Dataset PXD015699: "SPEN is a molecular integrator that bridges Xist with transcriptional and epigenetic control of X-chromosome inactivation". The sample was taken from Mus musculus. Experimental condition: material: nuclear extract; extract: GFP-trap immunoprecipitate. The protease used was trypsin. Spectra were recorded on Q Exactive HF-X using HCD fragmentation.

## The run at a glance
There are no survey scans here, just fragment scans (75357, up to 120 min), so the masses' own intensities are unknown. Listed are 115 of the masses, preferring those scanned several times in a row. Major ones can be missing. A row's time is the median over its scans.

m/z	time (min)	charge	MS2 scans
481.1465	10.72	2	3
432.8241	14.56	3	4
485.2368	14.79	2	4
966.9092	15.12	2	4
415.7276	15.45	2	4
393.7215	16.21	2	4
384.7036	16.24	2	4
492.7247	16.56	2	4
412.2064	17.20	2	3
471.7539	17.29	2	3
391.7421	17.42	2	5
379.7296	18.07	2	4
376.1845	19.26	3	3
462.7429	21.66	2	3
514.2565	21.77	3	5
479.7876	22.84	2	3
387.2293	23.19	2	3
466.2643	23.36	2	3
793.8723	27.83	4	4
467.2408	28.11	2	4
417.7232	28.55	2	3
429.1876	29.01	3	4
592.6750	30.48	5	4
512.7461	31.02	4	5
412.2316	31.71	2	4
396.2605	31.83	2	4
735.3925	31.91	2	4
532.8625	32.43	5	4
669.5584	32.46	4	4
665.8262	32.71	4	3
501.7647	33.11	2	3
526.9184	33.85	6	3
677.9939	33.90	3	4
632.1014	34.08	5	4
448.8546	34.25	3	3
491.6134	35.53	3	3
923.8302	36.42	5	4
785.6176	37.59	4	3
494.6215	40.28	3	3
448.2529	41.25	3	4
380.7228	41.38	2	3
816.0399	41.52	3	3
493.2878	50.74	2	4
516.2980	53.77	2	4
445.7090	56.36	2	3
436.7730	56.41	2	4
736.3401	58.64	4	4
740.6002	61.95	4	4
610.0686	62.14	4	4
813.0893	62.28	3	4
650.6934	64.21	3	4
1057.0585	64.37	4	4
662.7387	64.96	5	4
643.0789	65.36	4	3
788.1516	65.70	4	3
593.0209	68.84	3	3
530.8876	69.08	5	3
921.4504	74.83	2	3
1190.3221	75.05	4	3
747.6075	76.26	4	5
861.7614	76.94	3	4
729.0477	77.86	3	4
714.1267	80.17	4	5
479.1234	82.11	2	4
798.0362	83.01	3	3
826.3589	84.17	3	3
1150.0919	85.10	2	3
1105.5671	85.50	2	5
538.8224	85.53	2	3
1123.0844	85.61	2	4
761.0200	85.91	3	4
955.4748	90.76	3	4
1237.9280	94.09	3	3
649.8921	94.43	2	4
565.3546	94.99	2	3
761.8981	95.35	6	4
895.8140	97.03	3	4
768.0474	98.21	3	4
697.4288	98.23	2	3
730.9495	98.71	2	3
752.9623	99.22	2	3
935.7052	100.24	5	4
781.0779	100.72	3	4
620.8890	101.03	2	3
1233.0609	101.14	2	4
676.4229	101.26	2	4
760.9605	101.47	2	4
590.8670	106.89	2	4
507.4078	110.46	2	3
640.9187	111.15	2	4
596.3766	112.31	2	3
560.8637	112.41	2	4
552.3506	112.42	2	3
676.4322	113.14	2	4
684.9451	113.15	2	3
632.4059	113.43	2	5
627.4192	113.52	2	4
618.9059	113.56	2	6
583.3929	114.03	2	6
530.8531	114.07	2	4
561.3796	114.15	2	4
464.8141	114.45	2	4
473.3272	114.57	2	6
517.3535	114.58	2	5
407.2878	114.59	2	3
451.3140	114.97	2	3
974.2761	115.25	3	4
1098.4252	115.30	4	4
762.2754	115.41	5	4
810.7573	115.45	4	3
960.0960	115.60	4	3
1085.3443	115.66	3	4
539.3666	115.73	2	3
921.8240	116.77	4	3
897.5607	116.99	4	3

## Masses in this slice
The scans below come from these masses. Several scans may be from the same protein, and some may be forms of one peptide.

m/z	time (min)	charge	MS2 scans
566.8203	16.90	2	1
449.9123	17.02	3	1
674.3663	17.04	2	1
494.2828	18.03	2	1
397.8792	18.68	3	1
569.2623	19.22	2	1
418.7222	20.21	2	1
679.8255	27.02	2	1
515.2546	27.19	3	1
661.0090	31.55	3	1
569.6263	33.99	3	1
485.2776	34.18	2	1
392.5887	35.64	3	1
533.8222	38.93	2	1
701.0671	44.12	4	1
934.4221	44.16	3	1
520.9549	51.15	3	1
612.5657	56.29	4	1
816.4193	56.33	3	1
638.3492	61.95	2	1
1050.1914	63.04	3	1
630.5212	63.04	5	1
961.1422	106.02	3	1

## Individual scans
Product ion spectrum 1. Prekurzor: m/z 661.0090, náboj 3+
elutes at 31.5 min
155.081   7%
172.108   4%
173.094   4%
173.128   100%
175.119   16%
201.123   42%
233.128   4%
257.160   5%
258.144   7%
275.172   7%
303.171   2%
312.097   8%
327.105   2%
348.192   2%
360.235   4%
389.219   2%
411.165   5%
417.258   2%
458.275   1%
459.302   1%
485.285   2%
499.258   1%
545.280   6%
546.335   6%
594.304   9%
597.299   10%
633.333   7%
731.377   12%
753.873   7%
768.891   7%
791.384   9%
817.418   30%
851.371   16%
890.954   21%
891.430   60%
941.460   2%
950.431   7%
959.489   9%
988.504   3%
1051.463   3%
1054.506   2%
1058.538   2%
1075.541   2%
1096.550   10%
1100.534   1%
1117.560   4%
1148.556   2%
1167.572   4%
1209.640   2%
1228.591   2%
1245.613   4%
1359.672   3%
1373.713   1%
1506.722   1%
Explained peaks:
173.128 → a2
201.123 → b2
817.418 → y13++
890.954 → y14++
594.304 → y14+++
258.144 → y2-NH3
633.333 → y5
768.891 → y12++
275.172 → y2
545.280 → y13+++
257.160 → y2-H2O
1245.613 → y10
1117.560 → y9
485.285 → int. QISR
389.219 → int. PYK
348.192 → b3
1228.591 → y10-NH3
1100.534 → y9-NH3
1373.713 → y11
Possible sequences: {"TVFPYKQENQISRDQK": "almost certain, 99%"}

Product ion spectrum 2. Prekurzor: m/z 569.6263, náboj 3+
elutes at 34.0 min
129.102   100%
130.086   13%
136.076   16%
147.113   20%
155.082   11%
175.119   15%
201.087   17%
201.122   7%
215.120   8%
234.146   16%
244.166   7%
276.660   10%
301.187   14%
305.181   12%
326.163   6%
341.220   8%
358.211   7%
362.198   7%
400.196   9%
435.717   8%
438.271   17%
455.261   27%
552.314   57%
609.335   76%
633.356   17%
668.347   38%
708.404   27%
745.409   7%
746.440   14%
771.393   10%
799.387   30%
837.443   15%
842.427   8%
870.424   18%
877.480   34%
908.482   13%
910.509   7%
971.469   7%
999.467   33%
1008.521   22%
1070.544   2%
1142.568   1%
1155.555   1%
Explained peaks:
129.102 → y1-H2O
609.335 → y7
552.314 → y6
668.347 → b7
999.467 → b10
799.387 → b8
708.404 → y8
455.261 → y5
147.113 → y1
870.424 → b9
201.087 → int. AE
837.443 → y9
301.187 → y3
130.086 → y1-NH3
908.482 → y10
155.082 → int. GP
771.393 → a8
276.660 → y6++
400.196 → b8++
435.717 → b9++
842.427 → a9
971.469 → a10
358.211 → y4
326.163 → b7-NH3++
1155.555 → b12
Possible sequences: {"TRGPQAGMAEVGPPGPGK": "almost certain, 99%"}

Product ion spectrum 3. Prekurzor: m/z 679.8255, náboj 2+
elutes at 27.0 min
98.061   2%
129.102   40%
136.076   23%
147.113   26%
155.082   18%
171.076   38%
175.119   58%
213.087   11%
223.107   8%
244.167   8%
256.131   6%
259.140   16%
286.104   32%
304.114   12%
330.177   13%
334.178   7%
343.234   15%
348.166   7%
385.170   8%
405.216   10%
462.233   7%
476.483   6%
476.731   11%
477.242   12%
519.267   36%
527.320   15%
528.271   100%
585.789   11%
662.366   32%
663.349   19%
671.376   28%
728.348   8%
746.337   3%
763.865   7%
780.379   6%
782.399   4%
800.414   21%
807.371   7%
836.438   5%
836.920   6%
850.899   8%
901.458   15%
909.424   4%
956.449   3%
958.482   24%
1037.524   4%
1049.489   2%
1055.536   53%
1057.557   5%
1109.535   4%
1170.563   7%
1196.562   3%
Explained peaks:
528.271 → y11++
1055.536 → y11
129.102 → y1-H2O
171.076 → b2-H2O
519.267 → y11-H2O++
286.104 → b3-H2O
671.376 → y7
147.113 → y1
958.482 → y10
800.414 → y8
155.082 → int. PG
343.234 → y3
901.458 → y9
527.320 → y5
304.114 → b3
585.789 → y12++
213.087 → int. DP
385.170 → int. PGTE
1170.563 → y12
256.131 → int. PGT
1037.524 → y11-H2O
782.399 → y8-H2O
Possible sequences: {"STDPGTEGSPSPVK": "almost certain, 99%"}

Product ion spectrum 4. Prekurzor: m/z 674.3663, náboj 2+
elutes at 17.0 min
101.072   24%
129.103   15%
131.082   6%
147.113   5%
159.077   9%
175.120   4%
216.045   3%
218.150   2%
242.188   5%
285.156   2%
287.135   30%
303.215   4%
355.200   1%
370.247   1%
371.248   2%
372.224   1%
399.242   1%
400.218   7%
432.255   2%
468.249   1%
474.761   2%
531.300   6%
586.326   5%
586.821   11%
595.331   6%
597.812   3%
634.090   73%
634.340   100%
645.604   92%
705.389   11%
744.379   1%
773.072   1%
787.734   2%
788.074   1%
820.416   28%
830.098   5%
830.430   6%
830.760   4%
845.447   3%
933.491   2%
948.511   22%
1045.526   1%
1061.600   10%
Explained peaks:
287.135 → b3
820.416 → y7
101.072 → Imm-Q
948.511 → y8
129.103 → y1-H2O
705.389 → y6
586.821 → y10-NH3++
1061.600 → y9
159.077 → b2
400.218 → b4
531.300 → y9++
131.082 → a2
595.331 → y10++
147.113 → y1
586.326 → y5-H2O
303.215 → y2
845.447 → b8
474.761 → y8++
432.255 → y3
372.224 → a4
744.379 → b7
370.247 → int. QLK
1045.526 → b10
Possible sequences: {"SAQLKDTTAERK": "almost certain, 99%"}

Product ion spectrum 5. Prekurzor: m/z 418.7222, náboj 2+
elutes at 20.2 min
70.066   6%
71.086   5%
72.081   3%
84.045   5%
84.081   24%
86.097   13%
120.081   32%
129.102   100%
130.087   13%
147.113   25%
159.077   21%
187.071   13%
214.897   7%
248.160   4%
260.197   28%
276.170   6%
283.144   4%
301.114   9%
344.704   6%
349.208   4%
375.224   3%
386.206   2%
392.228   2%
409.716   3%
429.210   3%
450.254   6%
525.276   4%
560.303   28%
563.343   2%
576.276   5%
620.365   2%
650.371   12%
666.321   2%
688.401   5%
Explained peaks:
129.102 → y1-H2O
147.113 → y1
84.081 → Imm-K-NH3
159.077 → a2
86.097 → Imm-L/I
130.087 → y1-NH3
187.071 → b2
650.371 → y6
450.254 → y4
84.045 → Imm-E-H2O
248.160 → y2
349.208 → y3
409.716 → prec-H2O++
563.343 → y5
Possible sequences: {"GESLTTTK": "almost certain, 99%"}

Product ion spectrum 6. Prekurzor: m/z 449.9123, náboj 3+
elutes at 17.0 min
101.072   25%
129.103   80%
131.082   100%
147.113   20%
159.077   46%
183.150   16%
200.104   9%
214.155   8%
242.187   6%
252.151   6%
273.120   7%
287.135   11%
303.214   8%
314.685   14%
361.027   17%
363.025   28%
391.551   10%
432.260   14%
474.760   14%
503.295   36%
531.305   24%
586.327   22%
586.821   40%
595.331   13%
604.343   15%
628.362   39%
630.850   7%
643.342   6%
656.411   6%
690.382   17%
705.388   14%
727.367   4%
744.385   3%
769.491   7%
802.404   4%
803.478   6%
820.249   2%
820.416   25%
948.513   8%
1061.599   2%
The same neutral mass as scan 4, at another charge and at about the same time. Recurring here: that scan's y3, y6, y7, y8, y8++, y9, y9++ and y10++.
Explained peaks:
131.082 → a2
129.103 → y1-H2O
159.077 → b2
586.821 → y10-NH3++
503.295 → y4
820.416 → y7
101.072 → Imm-Q
531.305 → y9++
586.327 → y5-H2O
147.113 → y1
604.343 → y5
705.388 → y6
432.260 → y3
474.760 → y8++
595.331 → y10++
287.135 → b3
200.104 → int. AQ
948.513 → y8
303.214 → y2
630.850 → y11++
242.187 → int. LK
643.342 → b6
252.151 → y4++
802.404 → y7-H2O
727.367 → b7-NH3
744.385 → b7
1061.599 → y9
Possible sequences: {"SAQLKDTTAERK": "almost certain, 99%"}

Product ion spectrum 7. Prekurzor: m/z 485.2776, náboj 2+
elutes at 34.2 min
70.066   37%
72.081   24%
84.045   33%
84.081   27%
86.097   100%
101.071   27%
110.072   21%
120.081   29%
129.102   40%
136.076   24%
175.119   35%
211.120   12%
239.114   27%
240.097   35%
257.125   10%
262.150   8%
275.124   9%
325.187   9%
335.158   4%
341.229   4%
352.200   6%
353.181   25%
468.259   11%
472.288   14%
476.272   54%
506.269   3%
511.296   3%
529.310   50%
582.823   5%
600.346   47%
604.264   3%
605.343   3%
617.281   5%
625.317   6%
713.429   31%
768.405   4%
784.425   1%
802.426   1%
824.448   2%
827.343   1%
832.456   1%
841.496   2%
Explained peaks:
86.097 → Imm-L/I
476.272 → prec-H2O++
529.310 → y5
600.346 → y6
70.066 → Imm-P
240.097 → b2-NH3
175.119 → y1
84.045 → Imm-Q-NH3
713.429 → y7
101.071 → a1
239.114 → b2-H2O
353.181 → b3-NH3
472.288 → y4
257.125 → b2
352.200 → b3-H2O
511.296 → y5-H2O
841.496 → y8
Possible sequences: {"QQLAGPSLR": "almost certain, 99%"}

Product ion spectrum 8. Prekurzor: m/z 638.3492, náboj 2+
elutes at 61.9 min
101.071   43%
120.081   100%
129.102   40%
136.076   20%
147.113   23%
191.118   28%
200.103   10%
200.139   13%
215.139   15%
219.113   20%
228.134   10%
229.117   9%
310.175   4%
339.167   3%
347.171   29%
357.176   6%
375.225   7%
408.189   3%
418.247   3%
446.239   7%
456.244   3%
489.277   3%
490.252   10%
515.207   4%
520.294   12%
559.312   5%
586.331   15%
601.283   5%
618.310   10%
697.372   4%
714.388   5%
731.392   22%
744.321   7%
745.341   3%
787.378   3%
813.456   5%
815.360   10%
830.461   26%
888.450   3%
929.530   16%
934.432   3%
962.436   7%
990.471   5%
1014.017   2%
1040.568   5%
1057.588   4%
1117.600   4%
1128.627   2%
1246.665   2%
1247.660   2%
Explained peaks:
120.081 → Imm-F
101.071 → Imm-Q
129.102 → y1-H2O
347.171 → b3
191.118 → a2
830.461 → y7
147.113 → y1
731.392 → y6
219.113 → b2
929.530 → y8
200.139 → int. QV-CO
520.294 → y9-H2O++
200.103 → int. AQ
228.134 → int. QV
490.252 → y4
618.310 → y5
229.117 → int. DL
446.239 → b4
375.225 → y3
357.176 → int. LQD
601.283 → y5-NH3
1040.568 → y9-NH3
1057.588 → y9
418.247 → a4
456.244 → int. VLQD
1128.627 → y10
Possible sequences: {"FAQVVLQDLDK": "almost certain, 99%"}

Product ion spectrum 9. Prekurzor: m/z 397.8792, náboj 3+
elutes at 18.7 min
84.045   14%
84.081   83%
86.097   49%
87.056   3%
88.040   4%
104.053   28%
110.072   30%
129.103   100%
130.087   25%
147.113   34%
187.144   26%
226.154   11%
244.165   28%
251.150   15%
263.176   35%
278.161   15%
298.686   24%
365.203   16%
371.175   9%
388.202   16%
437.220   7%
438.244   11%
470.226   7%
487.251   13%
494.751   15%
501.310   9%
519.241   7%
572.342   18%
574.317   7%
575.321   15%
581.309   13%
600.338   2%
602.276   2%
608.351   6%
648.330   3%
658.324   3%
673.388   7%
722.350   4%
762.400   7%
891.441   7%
Explained peaks:
129.103 → y1-H2O
84.081 → Imm-K-NH3
147.113 → y1
244.165 → y2
104.053 → Imm-M
130.087 → y1-NH3
572.342 → y5
388.202 → b3
278.161 → y5-NH3++
84.045 → Imm-E-H2O
226.154 → y2-H2O
371.175 → b3-NH3
501.310 → y4
673.388 → y6
519.241 → b4
602.276 → b5-H2O
Possible sequences: {"KMQMTAEKPK": "almost certain, 99%"}

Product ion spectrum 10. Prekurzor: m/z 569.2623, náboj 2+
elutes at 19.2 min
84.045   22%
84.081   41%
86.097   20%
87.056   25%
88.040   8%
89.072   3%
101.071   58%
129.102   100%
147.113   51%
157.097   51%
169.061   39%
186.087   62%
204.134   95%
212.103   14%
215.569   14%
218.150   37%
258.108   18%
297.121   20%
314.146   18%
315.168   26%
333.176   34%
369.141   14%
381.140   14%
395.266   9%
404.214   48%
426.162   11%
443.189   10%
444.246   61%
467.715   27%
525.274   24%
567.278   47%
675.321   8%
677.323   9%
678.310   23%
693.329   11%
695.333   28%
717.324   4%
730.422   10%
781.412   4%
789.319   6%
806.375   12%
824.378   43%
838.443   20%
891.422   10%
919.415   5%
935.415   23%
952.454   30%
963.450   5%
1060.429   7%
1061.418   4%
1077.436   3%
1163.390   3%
Explained peaks:
129.102 → y1-H2O
204.134 → y2
186.087 → b2
101.071 → Imm-Q
147.113 → y1
404.214 → y4
567.278 → y5
824.378 → y7
84.081 → Imm-K-NH3
169.061 → b2-NH3
333.176 → y3
695.333 → y6
467.715 → y8-H2O++
315.168 → y3-H2O
87.056 → Imm-N
678.310 → y6-NH3
935.415 → y8-NH3
84.045 → Imm-E-H2O
297.121 → b3-NH3
314.146 → b3
258.108 → int. QE
806.375 → y7-H2O
426.162 → b4-NH3
443.189 → b4
677.323 → y6-H2O
Possible sequences: {"ANQEQYAEGK": "almost certain, 99%"}

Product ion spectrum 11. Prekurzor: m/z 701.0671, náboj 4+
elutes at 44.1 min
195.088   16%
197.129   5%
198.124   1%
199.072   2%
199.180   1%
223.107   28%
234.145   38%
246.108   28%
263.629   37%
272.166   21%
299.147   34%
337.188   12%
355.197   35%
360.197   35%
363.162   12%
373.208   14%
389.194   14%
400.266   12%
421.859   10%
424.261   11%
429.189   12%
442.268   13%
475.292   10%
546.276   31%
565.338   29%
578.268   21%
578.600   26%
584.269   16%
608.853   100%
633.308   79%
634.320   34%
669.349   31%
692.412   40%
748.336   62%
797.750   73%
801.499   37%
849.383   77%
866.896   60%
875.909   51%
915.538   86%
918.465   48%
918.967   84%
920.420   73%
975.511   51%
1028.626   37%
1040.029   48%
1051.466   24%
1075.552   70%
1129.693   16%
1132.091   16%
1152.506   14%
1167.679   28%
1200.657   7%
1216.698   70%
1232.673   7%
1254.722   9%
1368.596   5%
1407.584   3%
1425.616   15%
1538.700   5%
Explained peaks:
633.308 → y5
849.383 → y7
920.420 → y8
748.336 → y6
866.896 → b17-H2O++
875.909 → b17++
263.629 → b5++
360.197 → y3
299.147 → b6++
546.276 → y4
1051.466 → y9
584.269 → b17+++
195.088 → b2
1425.616 → y13
389.194 → b4
1152.506 → y10
429.189 → b8++
421.859 → b12+++
1538.700 → y14
1368.596 → y12
1407.584 → y13-H2O
Possible sequences: {"HGPPHAMETAPHLGSETMATDSWGQR": "almost certain, 99%"}
Probable second peptide in the scan: AISTLNGLRLQSK (2+, m/z 700.91): y2 234.145, b4 373.208, y8 915.538, y9 1028.626, b11 1167.679, y11 1216.698, b12 1254.722

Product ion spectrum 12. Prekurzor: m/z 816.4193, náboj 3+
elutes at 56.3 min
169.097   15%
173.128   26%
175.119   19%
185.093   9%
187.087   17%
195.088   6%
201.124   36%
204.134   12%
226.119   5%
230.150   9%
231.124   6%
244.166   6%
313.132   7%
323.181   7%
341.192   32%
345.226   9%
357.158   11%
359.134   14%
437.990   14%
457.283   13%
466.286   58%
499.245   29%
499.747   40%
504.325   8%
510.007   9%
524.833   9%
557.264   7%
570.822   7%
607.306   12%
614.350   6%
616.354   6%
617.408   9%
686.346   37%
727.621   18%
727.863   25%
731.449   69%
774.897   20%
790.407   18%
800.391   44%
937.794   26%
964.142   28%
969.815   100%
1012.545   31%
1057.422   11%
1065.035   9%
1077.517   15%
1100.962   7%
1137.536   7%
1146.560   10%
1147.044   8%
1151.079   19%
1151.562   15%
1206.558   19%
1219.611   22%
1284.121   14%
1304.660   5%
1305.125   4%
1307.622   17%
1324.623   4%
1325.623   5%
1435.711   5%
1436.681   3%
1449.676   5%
Explained peaks:
800.391 → y7
686.346 → y6
1012.545 → y9
774.897 → b13++
175.119 → y1
1206.558 → b10
790.407 → b6
1307.622 → b11
1077.517 → b9
345.226 → y3
570.822 → y10++
1435.711 → b12
Possible sequences: {"LRYEIDTGEETKLVNPEDVAR": "almost certain, 99%"}

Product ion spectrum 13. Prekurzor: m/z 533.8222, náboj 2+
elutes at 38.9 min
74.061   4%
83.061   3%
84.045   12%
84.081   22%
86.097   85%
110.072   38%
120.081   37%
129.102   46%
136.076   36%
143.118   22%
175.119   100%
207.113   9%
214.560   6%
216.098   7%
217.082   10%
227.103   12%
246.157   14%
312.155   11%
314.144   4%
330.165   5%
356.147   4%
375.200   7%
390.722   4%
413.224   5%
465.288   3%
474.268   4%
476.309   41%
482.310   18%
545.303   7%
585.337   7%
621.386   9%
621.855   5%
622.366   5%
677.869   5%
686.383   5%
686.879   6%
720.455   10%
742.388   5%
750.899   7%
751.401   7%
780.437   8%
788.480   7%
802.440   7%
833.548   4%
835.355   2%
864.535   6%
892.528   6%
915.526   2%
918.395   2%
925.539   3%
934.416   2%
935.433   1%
Explained peaks:
175.119 → y1
86.097 → Imm-L/I
476.309 → y8++
482.310 → y4
312.155 → b3-H2O
720.455 → y6-NH3
217.082 → b2
621.386 → y5-NH3
585.337 → b5
892.528 → b8
864.535 → a8
330.165 → b3
74.061 → Imm-T
465.288 → y4-NH3
Possible sequences: {"DTLVRPPIR": "more likely than not, 70%"}

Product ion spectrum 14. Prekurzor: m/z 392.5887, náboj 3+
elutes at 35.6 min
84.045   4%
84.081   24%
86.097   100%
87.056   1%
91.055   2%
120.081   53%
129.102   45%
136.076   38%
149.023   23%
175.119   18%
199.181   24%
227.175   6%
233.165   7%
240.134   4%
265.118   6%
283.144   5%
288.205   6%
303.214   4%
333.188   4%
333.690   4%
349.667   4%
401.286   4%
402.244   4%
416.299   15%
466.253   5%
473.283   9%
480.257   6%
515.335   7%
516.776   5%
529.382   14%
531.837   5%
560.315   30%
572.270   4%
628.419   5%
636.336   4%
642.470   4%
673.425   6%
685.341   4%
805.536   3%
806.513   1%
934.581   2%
Explained peaks:
86.097 → Imm-L/I
129.102 → y1-H2O
136.076 → Imm-Y
84.081 → Imm-K-NH3
416.299 → y3
529.382 → y4
515.335 → b8++
531.837 → y8++
303.214 → y2
642.470 → y5
84.045 → Imm-E-H2O
805.536 → y6
934.581 → y7
Possible sequences: {"LKEYLLIRK": "almost certain, 99%"}

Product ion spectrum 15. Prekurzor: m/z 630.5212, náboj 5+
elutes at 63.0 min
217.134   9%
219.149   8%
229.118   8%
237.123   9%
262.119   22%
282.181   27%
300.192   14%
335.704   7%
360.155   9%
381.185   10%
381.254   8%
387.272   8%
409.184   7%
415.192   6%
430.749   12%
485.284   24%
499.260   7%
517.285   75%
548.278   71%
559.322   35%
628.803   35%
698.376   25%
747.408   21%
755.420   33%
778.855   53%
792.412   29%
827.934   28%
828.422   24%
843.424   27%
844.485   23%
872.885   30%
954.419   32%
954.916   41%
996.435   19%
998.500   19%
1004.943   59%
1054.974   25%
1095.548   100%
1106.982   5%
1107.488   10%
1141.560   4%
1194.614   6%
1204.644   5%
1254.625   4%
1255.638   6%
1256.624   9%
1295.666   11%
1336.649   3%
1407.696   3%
Explained peaks:
1095.548 → y9
548.278 → y9++
778.855 → b15++
628.803 → b12++
282.181 → int. SVL-H2O
747.408 → y13++
998.500 → y8
300.192 → int. SVL
1295.666 → y11
360.155 → int. PFD
499.260 → b9++
1194.614 → y10
1141.560 → b11
Possible sequences: {"MKETAHSVLGSDANDVVVTVPFDFGEKQK": "highly likely, 90%"}

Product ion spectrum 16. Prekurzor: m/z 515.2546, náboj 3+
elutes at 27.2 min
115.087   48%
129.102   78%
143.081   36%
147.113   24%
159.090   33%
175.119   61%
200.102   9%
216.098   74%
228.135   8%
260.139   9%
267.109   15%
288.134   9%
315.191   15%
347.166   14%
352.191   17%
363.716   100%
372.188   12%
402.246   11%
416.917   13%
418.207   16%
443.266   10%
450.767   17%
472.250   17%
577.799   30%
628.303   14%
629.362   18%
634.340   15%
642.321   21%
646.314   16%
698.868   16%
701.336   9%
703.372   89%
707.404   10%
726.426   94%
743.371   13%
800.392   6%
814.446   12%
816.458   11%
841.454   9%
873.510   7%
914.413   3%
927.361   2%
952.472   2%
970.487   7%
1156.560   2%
Explained peaks:
363.716 → y6++
726.426 → y6
216.098 → int. ASG
175.119 → y1
115.087 → a2
143.081 → b2
159.090 → Imm-W
629.362 → y5
315.191 → y5++
841.454 → y7
701.336 → y12++
288.134 → int. TW
260.139 → int. TW-CO
970.487 → y8
952.472 → y8-H2O
1156.560 → y9
Possible sequences: {"AASGTWEDPPTKQR": "almost certain, 99%"}
Probable second peptide in the scan: HEYQANGPEDLNR (3+, m/z 514.90): b2 267.109, y3 402.246, y5 646.314, y6 743.371, y7 800.392

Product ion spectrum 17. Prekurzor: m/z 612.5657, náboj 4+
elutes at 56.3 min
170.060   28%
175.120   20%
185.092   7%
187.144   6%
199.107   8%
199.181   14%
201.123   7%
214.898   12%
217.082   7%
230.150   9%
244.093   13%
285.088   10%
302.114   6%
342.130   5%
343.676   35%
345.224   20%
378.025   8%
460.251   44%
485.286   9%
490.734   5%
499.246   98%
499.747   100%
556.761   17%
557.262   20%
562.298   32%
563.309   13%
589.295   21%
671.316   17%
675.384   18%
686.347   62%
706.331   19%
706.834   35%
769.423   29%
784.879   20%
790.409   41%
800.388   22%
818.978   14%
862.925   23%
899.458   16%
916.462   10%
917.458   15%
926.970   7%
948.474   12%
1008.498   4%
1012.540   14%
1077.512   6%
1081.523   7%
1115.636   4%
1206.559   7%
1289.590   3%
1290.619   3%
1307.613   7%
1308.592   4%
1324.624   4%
The same neutral mass as scan 12, at another charge and at about the same time. The peaks in common include scan 12's b9, b10, b11, y1, y3, y6, y7 and y9.
Explained peaks:
686.347 → y6
460.251 → y4
790.409 → b6
343.676 → y6++
562.298 → b4
800.388 → y7
589.295 → y5
175.120 → y1
345.224 → y3
675.384 → b5
899.458 → y8
1012.540 → y9
948.474 → b8
1307.613 → b11
1206.559 → b10
1077.512 → b9
342.130 → int. PED
1289.590 → b11-H2O
Possible sequences: {"LRYEIDTGEETKLVNPEDVAR": "almost certain, 99%"}

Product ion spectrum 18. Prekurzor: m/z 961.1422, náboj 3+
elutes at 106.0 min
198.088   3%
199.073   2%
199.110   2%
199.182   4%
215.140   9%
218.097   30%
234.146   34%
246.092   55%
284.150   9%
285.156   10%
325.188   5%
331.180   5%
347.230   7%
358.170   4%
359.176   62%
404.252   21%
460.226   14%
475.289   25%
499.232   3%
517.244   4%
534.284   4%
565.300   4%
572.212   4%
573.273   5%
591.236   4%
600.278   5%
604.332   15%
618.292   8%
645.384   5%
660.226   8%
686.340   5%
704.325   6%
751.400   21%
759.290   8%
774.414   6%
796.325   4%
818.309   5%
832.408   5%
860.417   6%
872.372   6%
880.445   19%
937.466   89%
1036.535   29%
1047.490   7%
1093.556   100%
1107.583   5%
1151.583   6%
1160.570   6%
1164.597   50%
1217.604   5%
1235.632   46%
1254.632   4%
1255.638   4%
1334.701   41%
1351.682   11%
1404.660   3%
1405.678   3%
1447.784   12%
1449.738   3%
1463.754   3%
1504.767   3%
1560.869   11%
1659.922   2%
Explained peaks: nothing assigned
Possible sequences: unidentified

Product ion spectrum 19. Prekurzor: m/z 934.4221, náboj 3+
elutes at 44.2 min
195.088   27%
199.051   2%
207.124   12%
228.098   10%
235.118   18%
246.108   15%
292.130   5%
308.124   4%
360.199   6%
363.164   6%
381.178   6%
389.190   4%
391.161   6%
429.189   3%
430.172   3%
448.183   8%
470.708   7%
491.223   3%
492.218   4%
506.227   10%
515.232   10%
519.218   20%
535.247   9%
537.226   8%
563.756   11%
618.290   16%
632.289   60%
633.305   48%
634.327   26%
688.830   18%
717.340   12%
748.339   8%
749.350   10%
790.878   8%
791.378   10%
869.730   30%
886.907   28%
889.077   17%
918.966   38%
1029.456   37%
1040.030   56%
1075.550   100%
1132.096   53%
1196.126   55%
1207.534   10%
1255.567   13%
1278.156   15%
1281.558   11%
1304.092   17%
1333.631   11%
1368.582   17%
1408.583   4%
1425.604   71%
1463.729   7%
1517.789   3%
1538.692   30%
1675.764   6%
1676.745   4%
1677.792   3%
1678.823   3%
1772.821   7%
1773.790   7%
The same neutral mass as scan 11, at another charge and at about the same time. Recurring here: that scan's b4, b8++, y3, y5, y6, y12, y13 and y14.
Explained peaks:
1425.604 → y13
632.289 → b12++
633.305 → y5
1029.456 → b10
869.730 → y24+++
1538.692 → y14
886.907 → y16++
195.088 → b2
688.830 → b13++
235.118 → int. PH
1304.092 → y24++
1368.582 → y12
1255.567 → y23++
207.124 → int. PH-CO
717.340 → b14++
563.756 → b11++
1281.558 → y11
515.232 → b10++
506.227 → b10-H2O++
748.339 → y6
470.708 → b9-H2O++
1772.821 → y16
1675.764 → y15
360.199 → y3
1408.583 → y13-NH3
389.190 → b4
429.189 → b8++
Possible sequences: {"HGPPHAMETAPHLGSETMATDSWGQR": "almost certain, 99%"}

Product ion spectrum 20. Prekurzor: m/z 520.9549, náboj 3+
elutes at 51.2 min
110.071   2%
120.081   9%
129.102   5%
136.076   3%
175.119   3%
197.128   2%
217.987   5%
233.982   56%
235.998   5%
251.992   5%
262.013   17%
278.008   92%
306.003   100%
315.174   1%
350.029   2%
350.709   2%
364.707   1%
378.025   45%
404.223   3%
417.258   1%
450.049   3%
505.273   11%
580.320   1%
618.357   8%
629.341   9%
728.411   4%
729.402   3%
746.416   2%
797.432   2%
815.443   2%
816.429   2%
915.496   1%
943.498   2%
Explained peaks:
505.273 → y4
120.081 → Imm-F
629.341 → b5
618.357 → y5
728.411 → b6
175.119 → y1
404.223 → y3
943.498 → b8
815.443 → b7
797.432 → b7-H2O
746.416 → y6
816.429 → y7-NH3
417.258 → b3
364.707 → b6++
315.174 → b5++
915.496 → y8-NH3
Possible sequences: {"FLRPDVSQLTQTR": "almost certain, 99%"}

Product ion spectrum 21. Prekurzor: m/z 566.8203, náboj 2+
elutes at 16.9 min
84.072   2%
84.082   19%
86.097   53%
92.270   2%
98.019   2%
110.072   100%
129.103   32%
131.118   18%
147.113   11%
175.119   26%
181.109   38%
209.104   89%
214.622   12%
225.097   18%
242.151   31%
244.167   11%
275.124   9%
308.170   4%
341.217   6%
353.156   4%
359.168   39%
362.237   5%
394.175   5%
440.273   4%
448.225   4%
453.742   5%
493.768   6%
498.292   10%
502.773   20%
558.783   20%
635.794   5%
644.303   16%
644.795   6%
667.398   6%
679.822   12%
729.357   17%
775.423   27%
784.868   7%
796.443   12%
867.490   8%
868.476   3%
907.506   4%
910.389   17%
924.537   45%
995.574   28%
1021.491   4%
Explained peaks:
110.072 → Imm-H
209.104 → b2
86.097 → Imm-L/I
924.537 → y8
181.109 → a2
129.103 → y1-H2O
995.574 → y9
84.082 → Imm-K-NH3
147.113 → y1
498.292 → y9++
493.768 → b9++
667.398 → y5
341.217 → int. LIN
448.225 → b5-H2O
353.156 → b4
907.506 → y8-NH3
440.273 → y3
Possible sequences: {"HAGSLINHRK": "almost certain, 99%"}

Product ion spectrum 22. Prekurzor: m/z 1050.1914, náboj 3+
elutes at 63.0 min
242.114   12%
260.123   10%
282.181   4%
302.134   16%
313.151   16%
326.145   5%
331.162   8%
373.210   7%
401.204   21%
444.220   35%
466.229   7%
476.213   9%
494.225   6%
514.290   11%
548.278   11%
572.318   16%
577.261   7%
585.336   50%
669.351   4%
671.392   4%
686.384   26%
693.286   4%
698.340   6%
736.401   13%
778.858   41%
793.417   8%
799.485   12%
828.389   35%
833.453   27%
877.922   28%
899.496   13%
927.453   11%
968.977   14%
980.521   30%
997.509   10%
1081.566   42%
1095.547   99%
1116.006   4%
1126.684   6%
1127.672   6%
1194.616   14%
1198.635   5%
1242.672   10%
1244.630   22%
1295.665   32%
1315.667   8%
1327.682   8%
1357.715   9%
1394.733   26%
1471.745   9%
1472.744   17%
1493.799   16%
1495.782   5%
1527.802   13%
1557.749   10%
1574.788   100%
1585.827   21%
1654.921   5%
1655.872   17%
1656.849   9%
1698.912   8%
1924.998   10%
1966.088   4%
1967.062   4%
The same neutral mass as scan 15, at another charge and at about the same time. Recurring here: that scan's b15++, y9, y9++, y10 and y11.
Explained peaks:
1574.788 → prec++
1095.547 → y9
778.858 → b15++
828.389 → b16++
1295.665 → y11
877.922 → b17++
1394.733 → y12
1493.799 → y13
968.977 → b19-H2O++
1194.616 → y10
736.401 → y6
927.453 → b18++
548.278 → y9++
997.509 → b9
693.286 → int. PFDFGE
Possible sequences: {"MKETAHSVLGSDANDVVVTVPFDFGEKQK": "highly likely, 90%"}
Probable second peptide in the scan: SVDVILDDDLVDKVKPGDR (2+, m/z 1049.56): b3 302.134, b4 401.204, y4 444.220, b5 514.290, y5 572.318, y7 799.485, y13 1471.745

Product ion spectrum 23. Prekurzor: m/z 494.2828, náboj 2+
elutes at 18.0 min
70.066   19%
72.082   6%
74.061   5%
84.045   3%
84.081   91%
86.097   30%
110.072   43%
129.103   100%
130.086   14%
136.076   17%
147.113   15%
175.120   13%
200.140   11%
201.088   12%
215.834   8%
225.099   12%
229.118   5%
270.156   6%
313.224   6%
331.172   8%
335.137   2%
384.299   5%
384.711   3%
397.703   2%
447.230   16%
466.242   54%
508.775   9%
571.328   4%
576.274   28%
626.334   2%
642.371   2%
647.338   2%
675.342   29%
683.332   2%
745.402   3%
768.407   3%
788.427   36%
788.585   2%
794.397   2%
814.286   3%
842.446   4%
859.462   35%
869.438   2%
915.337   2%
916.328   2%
Explained peaks:
84.081 → Imm-K-NH3
788.427 → y7
859.462 → y8
86.097 → Imm-L/I
675.342 → y6
576.274 → y5
447.230 → y4
175.120 → y1
200.140 → b2
313.224 → b3
72.082 → Imm-V
84.045 → Imm-E-H2O
Possible sequences: {"KALVEGQSR": "almost certain, 99%"}

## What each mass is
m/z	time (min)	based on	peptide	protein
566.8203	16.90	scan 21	HAGSLINHRK	Zfp646
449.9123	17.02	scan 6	SAQLKDTTAERK	Ckap2
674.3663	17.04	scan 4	SAQLKDTTAERK	Ckap2
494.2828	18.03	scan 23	KALVEGQSR	Dnd1
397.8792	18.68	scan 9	KMQMTAEKPK	Ckap2
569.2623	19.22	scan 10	ANQEQYAEGK	Morf4l1 (or a close relative)
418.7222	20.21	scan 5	GESLTTTK	Ckap2
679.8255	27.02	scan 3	STDPGTEGSPSPVK	Zfp646
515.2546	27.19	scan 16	AASGTWEDPPTKQR	Zfp646
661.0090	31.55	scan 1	TVFPYKQENQISRDQK	Ckap2
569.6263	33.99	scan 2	TRGPQAGMAEVGPPGPGK	Zfp646
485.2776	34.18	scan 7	QQLAGPSLR	Dnd1
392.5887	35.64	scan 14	LKEYLLIRK	Ckap2
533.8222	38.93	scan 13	DTLVRPPIR (uncertain)	Ckap2, if the peptide is right
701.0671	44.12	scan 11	HGPPHAMETAPHLGSETMATDSWGQR	Zfp646
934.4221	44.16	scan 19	HGPPHAMETAPHLGSETMATDSWGQR	Zfp646
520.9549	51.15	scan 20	FLRPDVSQLTQTR	Dnd1
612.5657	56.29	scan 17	LRYEIDTGEETKLVNPEDVAR	Hspa14
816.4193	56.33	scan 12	LRYEIDTGEETKLVNPEDVAR	Hspa14
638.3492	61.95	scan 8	FAQVVLQDLDK	Hspa14
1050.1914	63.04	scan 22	MKETAHSVLGSDANDVVVTVPFDFGEKQK	Hspa14
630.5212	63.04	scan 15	MKETAHSVLGSDANDVVVTVPFDFGEKQK	Hspa14
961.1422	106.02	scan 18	not assigned	-

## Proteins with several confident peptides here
- Scans 1, 4, 5, 6, 9 and 14: 5 peptides of Cytoskeleton-associated protein 2 (Ckap2, Q3V1H1). These scans cover residues 43-67, 152-161, 195-202 and 346-357 of its 664 residues. Scan 13 may belong here too.
- Scans 2, 3, 11, 16, 19 and 21: 5 peptides of Zinc finger protein 646 (Zfp646, Q6NV66). These scans cover residues 97-122, 150-163, 377-386, 513-526 and 1586-1603 of its 1788 residues.
- Scans 7, 20 and 23: 3 peptides of Dead end protein homolog 1 (Dnd1, Q6VY05). These scans cover residues 197-205 and 226-247 of its 352 residues.
- Scans 8, 12, 15, 17 and 22: 3 peptides of Heat shock 70 kDa protein 14 (Hspa14, Q99M31). These scans cover residues 98-118, 124-152 and 458-468 of its 509 residues.